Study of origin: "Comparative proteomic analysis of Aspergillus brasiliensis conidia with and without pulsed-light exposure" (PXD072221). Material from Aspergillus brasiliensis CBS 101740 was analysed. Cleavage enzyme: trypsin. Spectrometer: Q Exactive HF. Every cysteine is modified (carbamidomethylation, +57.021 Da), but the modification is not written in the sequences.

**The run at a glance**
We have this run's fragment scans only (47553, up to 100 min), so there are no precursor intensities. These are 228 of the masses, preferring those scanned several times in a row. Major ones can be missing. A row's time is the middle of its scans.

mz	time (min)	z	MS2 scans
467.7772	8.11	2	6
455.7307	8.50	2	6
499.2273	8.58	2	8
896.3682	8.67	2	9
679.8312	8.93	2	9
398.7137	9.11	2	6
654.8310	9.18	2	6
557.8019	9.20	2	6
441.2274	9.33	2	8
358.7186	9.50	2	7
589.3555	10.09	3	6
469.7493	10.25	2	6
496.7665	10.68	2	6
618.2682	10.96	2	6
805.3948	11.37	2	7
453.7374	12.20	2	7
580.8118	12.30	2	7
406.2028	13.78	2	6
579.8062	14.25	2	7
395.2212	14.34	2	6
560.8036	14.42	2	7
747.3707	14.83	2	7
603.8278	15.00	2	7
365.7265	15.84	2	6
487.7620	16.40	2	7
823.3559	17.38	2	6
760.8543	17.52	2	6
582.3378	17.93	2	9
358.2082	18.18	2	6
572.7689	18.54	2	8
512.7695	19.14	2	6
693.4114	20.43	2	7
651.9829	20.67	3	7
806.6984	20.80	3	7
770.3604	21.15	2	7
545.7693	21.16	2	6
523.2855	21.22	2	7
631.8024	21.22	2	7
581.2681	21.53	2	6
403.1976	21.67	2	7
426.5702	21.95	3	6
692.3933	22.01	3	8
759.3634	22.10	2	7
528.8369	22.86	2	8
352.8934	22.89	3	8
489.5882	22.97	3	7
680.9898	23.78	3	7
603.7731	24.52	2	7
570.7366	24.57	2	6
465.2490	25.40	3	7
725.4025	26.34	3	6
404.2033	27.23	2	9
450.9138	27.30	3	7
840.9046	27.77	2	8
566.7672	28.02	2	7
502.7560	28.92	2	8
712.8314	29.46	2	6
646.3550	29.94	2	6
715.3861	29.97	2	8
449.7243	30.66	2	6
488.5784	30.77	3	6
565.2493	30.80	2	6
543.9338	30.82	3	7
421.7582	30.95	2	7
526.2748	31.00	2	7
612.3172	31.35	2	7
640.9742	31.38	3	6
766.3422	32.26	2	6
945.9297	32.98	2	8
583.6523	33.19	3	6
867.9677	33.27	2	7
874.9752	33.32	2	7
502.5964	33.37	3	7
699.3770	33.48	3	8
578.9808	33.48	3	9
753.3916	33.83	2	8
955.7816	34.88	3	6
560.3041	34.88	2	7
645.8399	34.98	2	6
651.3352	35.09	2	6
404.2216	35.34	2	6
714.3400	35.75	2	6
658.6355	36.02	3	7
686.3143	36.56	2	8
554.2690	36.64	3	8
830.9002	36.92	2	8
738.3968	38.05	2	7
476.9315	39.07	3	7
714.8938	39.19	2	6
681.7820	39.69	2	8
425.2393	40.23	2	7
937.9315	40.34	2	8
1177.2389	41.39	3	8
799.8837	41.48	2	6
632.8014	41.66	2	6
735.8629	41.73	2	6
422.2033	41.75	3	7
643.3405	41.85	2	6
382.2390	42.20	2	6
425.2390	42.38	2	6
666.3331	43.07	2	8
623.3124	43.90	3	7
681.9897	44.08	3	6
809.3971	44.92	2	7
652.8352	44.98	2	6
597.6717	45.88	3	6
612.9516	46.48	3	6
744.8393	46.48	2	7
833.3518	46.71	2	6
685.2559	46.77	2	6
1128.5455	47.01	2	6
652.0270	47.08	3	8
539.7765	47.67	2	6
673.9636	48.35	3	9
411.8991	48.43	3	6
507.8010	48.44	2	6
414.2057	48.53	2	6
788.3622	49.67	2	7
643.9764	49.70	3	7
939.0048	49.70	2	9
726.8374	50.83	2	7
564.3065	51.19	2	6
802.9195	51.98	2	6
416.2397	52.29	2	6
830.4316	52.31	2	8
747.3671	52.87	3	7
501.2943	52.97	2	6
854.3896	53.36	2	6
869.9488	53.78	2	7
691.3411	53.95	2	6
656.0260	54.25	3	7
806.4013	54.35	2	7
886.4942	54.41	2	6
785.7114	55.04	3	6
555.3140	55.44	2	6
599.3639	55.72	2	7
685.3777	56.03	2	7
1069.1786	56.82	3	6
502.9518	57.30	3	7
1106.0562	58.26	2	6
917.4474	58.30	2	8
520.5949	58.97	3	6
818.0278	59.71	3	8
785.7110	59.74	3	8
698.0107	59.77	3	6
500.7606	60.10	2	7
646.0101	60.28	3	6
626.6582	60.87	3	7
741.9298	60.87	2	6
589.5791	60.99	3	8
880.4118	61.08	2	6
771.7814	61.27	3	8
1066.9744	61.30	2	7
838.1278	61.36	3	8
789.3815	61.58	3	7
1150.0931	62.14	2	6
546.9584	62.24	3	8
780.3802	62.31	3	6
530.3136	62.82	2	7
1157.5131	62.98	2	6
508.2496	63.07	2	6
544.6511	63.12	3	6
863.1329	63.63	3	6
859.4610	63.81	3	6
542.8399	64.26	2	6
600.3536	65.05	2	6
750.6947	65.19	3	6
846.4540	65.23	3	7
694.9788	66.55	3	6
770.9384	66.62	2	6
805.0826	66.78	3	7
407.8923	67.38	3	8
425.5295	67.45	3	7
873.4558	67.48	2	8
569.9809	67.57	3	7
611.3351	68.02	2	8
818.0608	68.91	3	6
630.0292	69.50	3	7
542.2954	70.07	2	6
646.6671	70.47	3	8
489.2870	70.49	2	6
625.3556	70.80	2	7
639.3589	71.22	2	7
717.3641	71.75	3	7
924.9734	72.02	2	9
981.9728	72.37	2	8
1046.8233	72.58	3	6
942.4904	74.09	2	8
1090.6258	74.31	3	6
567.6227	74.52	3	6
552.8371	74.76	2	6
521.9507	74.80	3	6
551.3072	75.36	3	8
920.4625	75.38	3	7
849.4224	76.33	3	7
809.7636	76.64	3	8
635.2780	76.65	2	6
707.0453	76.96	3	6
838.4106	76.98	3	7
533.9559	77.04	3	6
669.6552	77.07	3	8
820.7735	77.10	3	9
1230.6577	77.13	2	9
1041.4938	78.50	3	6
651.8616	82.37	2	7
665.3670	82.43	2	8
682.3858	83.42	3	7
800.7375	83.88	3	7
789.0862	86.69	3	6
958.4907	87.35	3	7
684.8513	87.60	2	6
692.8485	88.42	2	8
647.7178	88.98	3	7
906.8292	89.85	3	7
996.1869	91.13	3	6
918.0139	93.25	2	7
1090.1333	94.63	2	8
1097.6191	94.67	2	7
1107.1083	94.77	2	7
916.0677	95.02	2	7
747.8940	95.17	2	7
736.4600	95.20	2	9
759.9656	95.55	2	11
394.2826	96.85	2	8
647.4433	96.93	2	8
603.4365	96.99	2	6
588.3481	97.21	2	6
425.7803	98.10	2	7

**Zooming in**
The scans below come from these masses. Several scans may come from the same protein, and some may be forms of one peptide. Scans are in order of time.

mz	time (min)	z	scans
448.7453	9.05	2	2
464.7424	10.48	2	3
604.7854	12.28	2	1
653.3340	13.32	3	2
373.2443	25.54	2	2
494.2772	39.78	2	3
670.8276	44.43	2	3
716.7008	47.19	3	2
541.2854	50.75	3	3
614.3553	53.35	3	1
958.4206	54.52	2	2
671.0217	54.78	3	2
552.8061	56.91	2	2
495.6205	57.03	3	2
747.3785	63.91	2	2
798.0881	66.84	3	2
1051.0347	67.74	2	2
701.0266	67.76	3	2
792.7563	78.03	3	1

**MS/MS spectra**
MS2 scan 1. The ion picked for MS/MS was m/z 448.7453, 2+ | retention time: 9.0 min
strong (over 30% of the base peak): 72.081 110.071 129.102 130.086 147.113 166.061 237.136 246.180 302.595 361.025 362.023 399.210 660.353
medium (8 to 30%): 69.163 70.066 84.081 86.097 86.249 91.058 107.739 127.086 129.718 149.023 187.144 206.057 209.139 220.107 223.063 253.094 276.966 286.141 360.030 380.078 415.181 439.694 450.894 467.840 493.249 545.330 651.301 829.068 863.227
Best candidate: VHDGLEVK (confident, 99%)
Annotation: 147.113 [y1] | 246.180 [y2] | 545.330 [y5] | 660.353 [y6] | 399.210 [y7++] | 237.136 [b2] | 651.301 [b6] | 129.102 [y1-H2O] | 130.086 [y1-NH3] | 209.139 [a2] | 253.094 [HD internal] | 286.141 [DGL internal] | 415.181 [DGLE internal] | 72.081 [imm(V)] | 84.081 [imm(K-NH3)] | 86.097 [imm(L/I)] | 110.071 [imm(H)]

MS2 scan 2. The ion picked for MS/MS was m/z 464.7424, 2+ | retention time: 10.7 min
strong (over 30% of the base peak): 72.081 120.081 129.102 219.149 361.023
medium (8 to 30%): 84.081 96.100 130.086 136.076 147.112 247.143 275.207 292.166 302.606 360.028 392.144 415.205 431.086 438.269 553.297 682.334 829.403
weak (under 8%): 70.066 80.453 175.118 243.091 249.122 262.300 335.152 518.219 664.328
Best candidate: VFEDYKK (confident, 99%)
Annotation: 147.112 [y1] | 275.207 [y2] | 438.269 [y3] | 553.297 [y4] | 682.334 [y5] | 829.403 [y6] | 415.205 [y6++] | 247.143 [b2] | 129.102 [y1-H2O] | 130.086 [y1-NH3] | 664.328 [y5-H2O] | 219.149 [a2] | 292.166 [YK internal] | 392.144 [FED internal] | 72.081 [imm(V)] | 84.081 [imm(K-NH3)] | 120.081 [imm(F)] | 136.076 [imm(Y)]

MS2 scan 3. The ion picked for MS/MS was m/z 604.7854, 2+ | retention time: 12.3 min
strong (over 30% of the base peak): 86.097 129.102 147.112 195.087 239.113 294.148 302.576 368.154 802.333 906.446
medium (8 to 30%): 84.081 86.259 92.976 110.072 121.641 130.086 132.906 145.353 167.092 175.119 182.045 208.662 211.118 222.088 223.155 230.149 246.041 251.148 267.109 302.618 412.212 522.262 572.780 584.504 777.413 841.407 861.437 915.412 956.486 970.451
Best candidate: THEYAEAIM(ox)K (confident, 99%)
Annotation: 147.112 [y1] | 294.148 [y2] | 841.407 [y7] | 970.451 [y8] | 239.113 [b2] | 368.154 [b3] | 802.333 [b7] | 915.412 [b8] | 129.102 [y1-H2O] | 130.086 [y1-NH3] | 230.149 [y2-CH4SO] | 777.413 [y7-CH4SO] | 211.118 [a2] | 572.780 [precursor-CH4SO++] | 267.109 [HE internal] | 84.081 [imm(K-NH3)] | 86.097 [imm(L/I)] | 110.072 [imm(H)]

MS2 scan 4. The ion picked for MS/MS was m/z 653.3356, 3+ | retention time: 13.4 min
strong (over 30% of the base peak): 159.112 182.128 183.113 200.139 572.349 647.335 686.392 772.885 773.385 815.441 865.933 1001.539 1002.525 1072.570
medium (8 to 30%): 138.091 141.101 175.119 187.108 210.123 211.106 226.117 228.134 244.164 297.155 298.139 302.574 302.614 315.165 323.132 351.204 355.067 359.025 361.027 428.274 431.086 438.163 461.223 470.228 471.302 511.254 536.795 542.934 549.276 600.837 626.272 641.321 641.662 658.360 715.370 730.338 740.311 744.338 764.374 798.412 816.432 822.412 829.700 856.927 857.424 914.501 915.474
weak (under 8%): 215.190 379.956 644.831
Best candidate: QVSVDDNKASVENTARPK (confident, 99%)
Annotation: 244.164 [y2] | 471.302 [y4] | 572.349 [y5] | 686.392 [y6] | 815.441 [y7] | 914.501 [y8] | 1001.539 [y9] | 1072.570 [y10] | 600.837 [y11++] | 715.370 [y13++] | 772.885 [y14++] | 822.412 [y15++] | 865.933 [y16++] | 915.474 [y17++] | 228.134 [b2] | 315.165 [b3] | 798.412 [y7-NH3] | 764.374 [y14-NH3++] | 856.927 [y16-H2O++] | 857.424 [y16-NH3++] | 210.123 [b2-H2O] | 211.106 [b2-NH3] | 297.155 [b3-H2O] | 298.139 [b3-NH3] | 511.254 [b5-H2O] | 626.272 [b6-H2O] | 740.311 [b7-H2O] | 470.228 [b9-H2O++] | 200.139 [a2] | 647.335 [precursor-H2O+++] | 159.112 [VS-CO internal] | 187.108 [VS internal] | 773.385 [y14++ 13C]

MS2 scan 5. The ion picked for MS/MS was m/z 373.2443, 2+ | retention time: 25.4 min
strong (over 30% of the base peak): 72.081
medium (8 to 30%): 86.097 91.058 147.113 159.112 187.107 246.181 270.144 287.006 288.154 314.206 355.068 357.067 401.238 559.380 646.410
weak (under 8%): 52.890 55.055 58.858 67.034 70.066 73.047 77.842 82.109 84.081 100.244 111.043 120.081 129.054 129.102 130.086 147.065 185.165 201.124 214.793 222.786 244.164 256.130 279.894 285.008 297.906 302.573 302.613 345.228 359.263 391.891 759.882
Best candidate: VSSLLVK (fairly confident, 95%)
Annotation: 147.113 [y1] | 246.181 [y2] | 359.263 [y3] | 559.380 [y5] | 646.410 [y6] | 187.107 [b2] | 129.102 [y1-H2O] | 130.086 [y1-NH3] | 256.130 [b3-H2O] | 159.112 [a2] | 201.124 [SL internal] | 270.144 [SSL-H2O internal] | 288.154 [SSL internal] | 314.206 [SLL internal] | 401.238 [SSLL internal] | 72.081 [imm(V)] | 84.081 [imm(K-NH3)] | 86.097 [imm(L/I)]

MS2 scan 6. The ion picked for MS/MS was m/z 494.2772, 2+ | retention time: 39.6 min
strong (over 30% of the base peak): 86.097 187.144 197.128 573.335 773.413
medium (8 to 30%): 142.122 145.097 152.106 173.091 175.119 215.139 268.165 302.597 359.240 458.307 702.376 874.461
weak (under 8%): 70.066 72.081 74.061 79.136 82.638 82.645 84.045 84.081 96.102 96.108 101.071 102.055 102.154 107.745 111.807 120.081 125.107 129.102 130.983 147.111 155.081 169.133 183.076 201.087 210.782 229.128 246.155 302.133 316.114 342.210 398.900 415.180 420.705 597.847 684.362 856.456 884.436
Best candidate: LTAEDVIAR (confident, 99%)
Annotation: 175.119 [y1] | 246.155 [y2] | 359.240 [y3] | 458.307 [y4] | 573.335 [y5] | 702.376 [y6] | 773.413 [y7] | 874.461 [y8] | 215.139 [b2] | 229.128 [y2-NH3] | 342.210 [y3-NH3] | 684.362 [y6-H2O] | 856.456 [y8-H2O] | 197.128 [b2-H2O] | 268.165 [b3-H2O] | 187.144 [a2] | 145.097 [TA-CO internal] | 155.081 [TA-H2O internal] | 173.091 [TA internal] | 183.076 [AE-H2O internal] | 201.087 [AE internal] | 302.133 [TAE internal] | 316.114 [AED internal] | 415.180 [AEDV internal] | 72.081 [imm(V)] | 74.061 [imm(T)] | 84.045 [imm(E-H2O)] | 86.097 [imm(L/I)] | 102.055 [imm(E)]

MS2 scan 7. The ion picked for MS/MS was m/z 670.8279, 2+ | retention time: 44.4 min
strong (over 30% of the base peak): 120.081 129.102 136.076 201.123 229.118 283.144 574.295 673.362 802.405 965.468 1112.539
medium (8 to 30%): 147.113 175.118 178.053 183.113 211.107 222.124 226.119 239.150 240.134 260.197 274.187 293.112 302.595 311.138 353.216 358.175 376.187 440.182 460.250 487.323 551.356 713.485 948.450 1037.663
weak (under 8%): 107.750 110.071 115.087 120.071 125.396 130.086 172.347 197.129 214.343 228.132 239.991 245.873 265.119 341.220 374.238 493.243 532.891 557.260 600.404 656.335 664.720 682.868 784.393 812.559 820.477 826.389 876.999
Best candidate: EVFYEVNGEVR (confident, 99%)
Annotation: 175.118 [y1] | 274.187 [y2] | 460.250 [y4] | 574.295 [y5] | 673.362 [y6] | 802.405 [y7] | 965.468 [y8] | 1112.539 [y9] | 229.118 [b2] | 376.187 [b3] | 656.335 [y6-NH3] | 784.393 [y7-H2O] | 948.450 [y8-NH3] | 211.107 [b2-H2O] | 358.175 [b3-H2O] | 201.123 [a2] | 265.119 [YE-CO internal] | 283.144 [FY-CO internal] | 293.112 [YE internal] | 311.138 [FY internal] | 440.182 [FYE internal] | 120.081 [imm(F)] | 136.076 [imm(Y)]

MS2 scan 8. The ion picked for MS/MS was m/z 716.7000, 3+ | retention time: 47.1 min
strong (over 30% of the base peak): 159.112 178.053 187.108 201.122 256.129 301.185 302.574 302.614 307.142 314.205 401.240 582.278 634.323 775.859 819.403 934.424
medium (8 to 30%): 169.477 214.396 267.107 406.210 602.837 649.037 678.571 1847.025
Best candidate: VSSLLVKEGDSVDGQDLVCK (fairly confident, 90%)
Annotation: 307.142 [y2] | 406.210 [y3] | 634.323 [y5] | 819.403 [y7] | 934.424 [y8] | 187.108 [b2] | 256.129 [b3-H2O] | 159.112 [a2] | 201.122 [SL internal] | 314.205 [SLL internal] | 401.240 [SSLL internal]

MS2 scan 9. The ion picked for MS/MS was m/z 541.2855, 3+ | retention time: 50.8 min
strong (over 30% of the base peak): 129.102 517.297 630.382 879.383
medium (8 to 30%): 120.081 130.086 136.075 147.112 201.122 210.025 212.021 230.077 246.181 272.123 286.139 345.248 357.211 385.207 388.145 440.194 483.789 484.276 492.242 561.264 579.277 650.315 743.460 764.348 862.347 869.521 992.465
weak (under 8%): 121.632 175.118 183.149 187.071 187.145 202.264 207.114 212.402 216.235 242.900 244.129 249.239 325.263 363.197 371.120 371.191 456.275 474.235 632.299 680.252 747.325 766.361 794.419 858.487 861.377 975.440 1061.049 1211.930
Best candidate: KAYESANDLLGDVVK (confident, 99%)
Annotation: 147.112 [y1] | 246.181 [y2] | 345.248 [y3] | 517.297 [y5] | 630.382 [y6] | 743.460 [y7] | 858.487 [y8] | 363.197 [b3] | 492.242 [b4] | 579.277 [b5] | 650.315 [b6] | 764.348 [b7] | 879.383 [b8] | 440.194 [b8++] | 992.465 [b9] | 129.102 [y1-H2O] | 130.086 [y1-NH3] | 474.235 [b4-H2O] | 561.264 [b5-H2O] | 632.299 [b6-H2O] | 747.325 [b7-NH3] | 861.377 [b8-H2O] | 862.347 [b8-NH3] | 975.440 [b9-NH3] | 230.077 [ND internal] | 272.123 [GDV internal] | 286.139 [LGD internal] | 371.191 [GDVV internal] | 385.207 [LGDV internal] | 388.145 [SAND internal] | 136.075 [imm(Y)]

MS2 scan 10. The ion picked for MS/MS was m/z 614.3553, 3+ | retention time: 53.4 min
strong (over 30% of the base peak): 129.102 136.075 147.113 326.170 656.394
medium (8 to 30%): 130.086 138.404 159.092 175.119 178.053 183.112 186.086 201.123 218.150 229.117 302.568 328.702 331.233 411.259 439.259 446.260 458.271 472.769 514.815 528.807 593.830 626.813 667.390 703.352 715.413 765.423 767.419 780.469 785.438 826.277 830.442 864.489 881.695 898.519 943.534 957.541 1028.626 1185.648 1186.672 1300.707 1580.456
Best candidate: LDKRPGLYLEPLDLAK (confident, 99%)
Annotation: 147.113 [y1] | 218.150 [y2] | 331.233 [y3] | 446.260 [y4] | 656.394 [y6] | 328.702 [y6++] | 785.438 [y7] | 898.519 [y8] | 864.489 [y15++] | 229.117 [b2] | 667.390 [b6] | 780.469 [b7] | 943.534 [b8] | 528.807 [b9++] | 1185.648 [b10] | 129.102 [y1-H2O] | 130.086 [y1-NH3] | 767.419 [y7-H2O] | 201.123 [a2] | 326.170 [PLD internal] | 136.075 [imm(Y)]

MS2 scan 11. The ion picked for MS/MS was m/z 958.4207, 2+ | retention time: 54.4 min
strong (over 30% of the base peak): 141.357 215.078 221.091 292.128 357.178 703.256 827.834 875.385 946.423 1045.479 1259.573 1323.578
Best candidate: YGAATEYDVASYAM(ox)YPK (fairly confident, 90%)
Annotation: 875.385 [y7] | 946.423 [y8] | 1045.479 [y9] | 1323.578 [y11] | 221.091 [b2] | 292.128 [b3] | 1259.573 [y11-CH4SO]

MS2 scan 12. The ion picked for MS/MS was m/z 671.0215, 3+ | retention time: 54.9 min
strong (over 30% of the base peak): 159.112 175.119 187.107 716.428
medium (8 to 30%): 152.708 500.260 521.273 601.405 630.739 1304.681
Best candidate: SVAGYKTPYDNVDTVLIR (fairly confident, 90%)
Annotation: 175.119 [y1] | 601.405 [y5] | 716.428 [y6] | 1304.681 [y11] | 187.107 [b2] | 159.112 [a2]

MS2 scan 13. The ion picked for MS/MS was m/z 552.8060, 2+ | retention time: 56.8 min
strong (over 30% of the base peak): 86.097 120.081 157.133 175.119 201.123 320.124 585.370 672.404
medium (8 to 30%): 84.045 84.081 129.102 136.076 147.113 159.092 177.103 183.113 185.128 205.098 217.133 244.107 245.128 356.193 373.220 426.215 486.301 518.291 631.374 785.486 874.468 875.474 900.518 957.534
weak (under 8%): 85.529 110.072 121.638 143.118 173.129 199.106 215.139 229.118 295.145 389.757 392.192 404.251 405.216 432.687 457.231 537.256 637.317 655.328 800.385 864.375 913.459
Best candidate: FGDLSVLPTR (confident, 99%)
Annotation: 175.119 [y1] | 373.220 [y3] | 486.301 [y4] | 585.370 [y5] | 672.404 [y6] | 785.486 [y7] | 900.518 [y8] | 957.534 [y9] | 205.098 [b2] | 320.124 [b3] | 356.193 [y3-NH3] | 177.103 [a2] | 173.129 [LS-CO internal] | 183.113 [LS-H2O internal] | 199.106 [PT internal] | 201.123 [LS internal] | 229.118 [DL internal] | 86.097 [imm(L/I)] | 120.081 [imm(F)]

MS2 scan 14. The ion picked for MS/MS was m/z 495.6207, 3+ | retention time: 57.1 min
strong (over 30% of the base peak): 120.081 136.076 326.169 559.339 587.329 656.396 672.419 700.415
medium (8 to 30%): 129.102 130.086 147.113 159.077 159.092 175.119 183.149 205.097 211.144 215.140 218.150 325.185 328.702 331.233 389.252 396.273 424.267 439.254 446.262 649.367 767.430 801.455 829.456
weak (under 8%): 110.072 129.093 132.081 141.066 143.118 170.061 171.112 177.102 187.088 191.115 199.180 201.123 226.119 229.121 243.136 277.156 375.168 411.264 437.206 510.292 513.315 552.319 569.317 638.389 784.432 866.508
Compared with scan 10, this peptide measures about 356.20 Da lighter. Recurring here: scan 10's y1, y2, y3, y4, y6 and y6++. Shifted by that mass: that scan's b7 to 424.267 (b4 here), b8 to 587.329 (b5 here), b10 to 829.456 (b7 here).
Best candidate: RPGLYLEPLDLAK (confident, 99%)
Annotation: 147.113 [y1] | 218.150 [y2] | 331.233 [y3] | 446.262 [y4] | 559.339 [y5] | 656.396 [y6] | 328.702 [y6++] | 424.267 [b4] | 587.329 [b5] | 700.415 [b6] | 829.456 [b7] | 129.102 [y1-H2O] | 130.086 [y1-NH3] | 201.123 [y2-NH3] | 638.389 [y6-H2O] | 767.430 [y7-H2O] | 569.317 [b5-H2O] | 396.273 [a4] | 672.419 [a6] | 143.118 [GL-CO internal] | 171.112 [GL internal] | 183.149 [PL-CO internal] | 211.144 [PL internal] | 215.140 [LE-CO internal] | 243.136 [LE internal] | 277.156 [LY internal] | 326.169 [PLD internal] | 439.254 [PLDL internal] | 510.292 [PLDLA internal] | 136.076 [imm(Y)]

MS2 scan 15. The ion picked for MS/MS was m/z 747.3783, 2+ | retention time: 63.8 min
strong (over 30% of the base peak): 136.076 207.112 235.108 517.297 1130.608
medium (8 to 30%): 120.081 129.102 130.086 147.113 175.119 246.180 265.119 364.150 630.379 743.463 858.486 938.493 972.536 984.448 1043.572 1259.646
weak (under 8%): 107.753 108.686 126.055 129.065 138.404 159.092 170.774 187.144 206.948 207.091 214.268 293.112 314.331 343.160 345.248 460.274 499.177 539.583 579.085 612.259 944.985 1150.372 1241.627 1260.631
Relative to scan 9, the neutral mass is about 128.09 Da lighter. Recurring here: scan 9's y1, y2, y3, y5, y6, y7 and y8. Shifted by that mass: that scan's b3 to 235.108 (b2 here), b4 to 364.150 (b3 here).
Best candidate: AYESANDLLGDVVK (confident, 99%)
Annotation: 147.113 [y1] | 246.180 [y2] | 345.248 [y3] | 460.274 [y4] | 517.297 [y5] | 630.379 [y6] | 743.463 [y7] | 858.486 [y8] | 972.536 [y9] | 1043.572 [y10] | 1130.608 [y11] | 1259.646 [y12] | 235.108 [b2] | 364.150 [b3] | 129.102 [y1-H2O] | 130.086 [y1-NH3] | 1241.627 [y12-H2O] | 207.112 [a2] | 265.119 [YE-CO internal] | 293.112 [YE internal] | 343.160 [NDL internal] | 136.076 [imm(Y)]

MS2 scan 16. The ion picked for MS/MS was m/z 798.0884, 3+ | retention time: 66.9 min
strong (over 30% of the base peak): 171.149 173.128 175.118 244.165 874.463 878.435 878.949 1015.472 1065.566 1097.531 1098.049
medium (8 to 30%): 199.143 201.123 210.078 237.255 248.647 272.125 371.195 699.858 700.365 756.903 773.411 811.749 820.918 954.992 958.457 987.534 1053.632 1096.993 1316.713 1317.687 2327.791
Relative to scan 6, the neutral mass is about 1404.70 Da heavier. Recurring here: that scan's y1, y7 and y8.
Best candidate: VVGDLAQFM(ox)VSNKLTAEDVIAR (fairly confident, 90%)
Annotation: 175.118 [y1] | 773.411 [y7] | 874.463 [y8] | 987.534 [y9] | 1316.713 [y12] | 954.992 [y17++] | 199.143 [b2] | 371.195 [b4] | 171.149 [a2] | 272.125 [VGD internal]

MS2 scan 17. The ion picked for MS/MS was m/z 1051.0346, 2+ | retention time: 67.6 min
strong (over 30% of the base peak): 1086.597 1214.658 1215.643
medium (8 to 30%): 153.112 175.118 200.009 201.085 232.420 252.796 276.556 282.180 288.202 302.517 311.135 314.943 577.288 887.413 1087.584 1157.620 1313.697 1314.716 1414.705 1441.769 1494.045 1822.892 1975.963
Best candidate: AELGDSSQVGAPMSGVVVEIR (fairly confident, 90%)
Annotation: 175.118 [y1] | 288.202 [y2] | 1086.597 [y10] | 1157.620 [y11] | 1214.658 [y12] | 1441.769 [y14] | 201.085 [b2] | 887.413 [b9]

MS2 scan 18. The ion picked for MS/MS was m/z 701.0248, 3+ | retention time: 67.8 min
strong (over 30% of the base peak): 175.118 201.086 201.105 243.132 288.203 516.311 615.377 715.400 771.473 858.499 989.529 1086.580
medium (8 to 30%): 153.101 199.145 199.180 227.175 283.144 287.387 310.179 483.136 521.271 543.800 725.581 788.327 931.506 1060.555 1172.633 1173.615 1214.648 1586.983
The same neutral mass as scan 17, at another charge and at about the same time. The peaks in common include scan 17's b2, y1, y2, y10 and y12.
Best candidate: AELGDSSQVGAPMSGVVVEIR (confident, 99%)
Annotation: 175.118 [y1] | 288.203 [y2] | 516.311 [y4] | 615.377 [y5] | 771.473 [y7] | 858.499 [y8] | 989.529 [y9] | 1086.580 [y10] | 543.800 [y10++] | 1214.648 [y12] | 201.086 [b2] | 788.327 [b8] | 243.132 [EL internal]

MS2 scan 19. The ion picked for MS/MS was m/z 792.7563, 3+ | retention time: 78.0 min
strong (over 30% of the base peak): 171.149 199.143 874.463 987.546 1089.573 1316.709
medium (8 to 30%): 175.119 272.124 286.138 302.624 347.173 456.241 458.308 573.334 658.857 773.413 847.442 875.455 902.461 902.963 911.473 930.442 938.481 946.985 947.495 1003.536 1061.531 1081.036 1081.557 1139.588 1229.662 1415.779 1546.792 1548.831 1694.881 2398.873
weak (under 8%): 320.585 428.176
Compared with scan 16, the neutral mass is about 16.00 Da lighter. Shared peaks include that scan's b2, y1, y7, y8, y9 and y12. Shifted by that mass, divided by the ion's charge: that scan's y17++ to 946.985.
Best candidate: VVGDLAQFMVSNKLTAEDVIAR (confident, 99%)
Annotation: 175.119 [y1] | 458.308 [y4] | 573.334 [y5] | 773.413 [y7] | 874.463 [y8] | 987.546 [y9] | 1229.662 [y11] | 1316.709 [y12] | 658.857 [y12++] | 1415.779 [y13] | 847.442 [y15++] | 911.473 [y16++] | 946.985 [y17++] | 1003.536 [y18++] | 1089.573 [y20++] | 199.143 [b2] | 902.461 [b17++] | 902.963 [y16-NH3++] | 938.481 [y17-NH3++] | 1081.036 [y20-NH3++] | 171.149 [a2] | 272.124 [VGD internal] | 286.138 [GDL internal]

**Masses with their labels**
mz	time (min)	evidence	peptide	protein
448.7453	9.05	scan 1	VHDGLEVK	Pyruvate carboxylase (A0A1L9UI34)
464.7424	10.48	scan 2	VFEDYKK	Pyruvate carboxylase (A0A1L9UI34)
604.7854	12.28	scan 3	THEYAEAIM(ox)K	Isocitrate dehydrogenase [NAD] subunit 2, mitochondrial (A0A1L9UPW0)
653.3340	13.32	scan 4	QVSVDDNKASVENTARPK	Pyruvate carboxylase (A0A1L9UI34)
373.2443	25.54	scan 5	VSSLLVK	Pyruvate carboxylase (A0A1L9UI34)
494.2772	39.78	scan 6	LTAEDVIAR	Pyruvate carboxylase (A0A1L9UI34)
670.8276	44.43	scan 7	EVFYEVNGEVR	Pyruvate carboxylase (A0A1L9UI34)
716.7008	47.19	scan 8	VSSLLVKEGDSVDGQDLVCK	Pyruvate carboxylase (A0A1L9UI34)
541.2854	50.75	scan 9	KAYESANDLLGDVVK	Pyruvate carboxylase (A0A1L9UI34)
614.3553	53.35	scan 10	LDKRPGLYLEPLDLAK	Pyruvate carboxylase (A0A1L9UI34)
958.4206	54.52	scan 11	YGAATEYDVASYAM(ox)YPK	Pyruvate carboxylase (A0A1L9UI34)
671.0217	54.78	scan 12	SVAGYKTPYDNVDTVLIR	Isocitrate dehydrogenase [NAD] subunit 2, mitochondrial (A0A1L9UPW0)
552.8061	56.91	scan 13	FGDLSVLPTR	Pyruvate carboxylase (A0A1L9UI34)
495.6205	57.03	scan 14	RPGLYLEPLDLAK	Pyruvate carboxylase (A0A1L9UI34)
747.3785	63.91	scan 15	AYESANDLLGDVVK	Pyruvate carboxylase (A0A1L9UI34)
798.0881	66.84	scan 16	VVGDLAQFM(ox)VSNKLTAEDVIAR	Pyruvate carboxylase (A0A1L9UI34)
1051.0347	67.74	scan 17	AELGDSSQVGAPMSGVVVEIR	Pyruvate carboxylase (A0A1L9UI34)
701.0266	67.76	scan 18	AELGDSSQVGAPMSGVVVEIR	Pyruvate carboxylase (A0A1L9UI34)
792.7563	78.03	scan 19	VVGDLAQFMVSNKLTAEDVIAR	Pyruvate carboxylase (A0A1L9UI34)

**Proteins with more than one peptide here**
- Scans 1, 2, 4, 5, 6, 7, 8, 9, 10, 11, 13, 14, 15, 16, 17, 18 and 19: 15 peptides of Pyruvate carboxylase (ASPBRDRAFT_127560, A0A1L9UI34). These scans cover residues 904-918, 925-946, 986-1001, 1010-1033, 1038-1047, 1087-1144 and 1169-1188 of its 1192 residues.
- Scans 3 and 12: 2 peptides of Isocitrate dehydrogenase [NAD] subunit 2, mitochondrial (ASPBRDRAFT_511333, A0A1L9UPW0). These scans cover residues 151-168 and 374-383 of its 385 residues.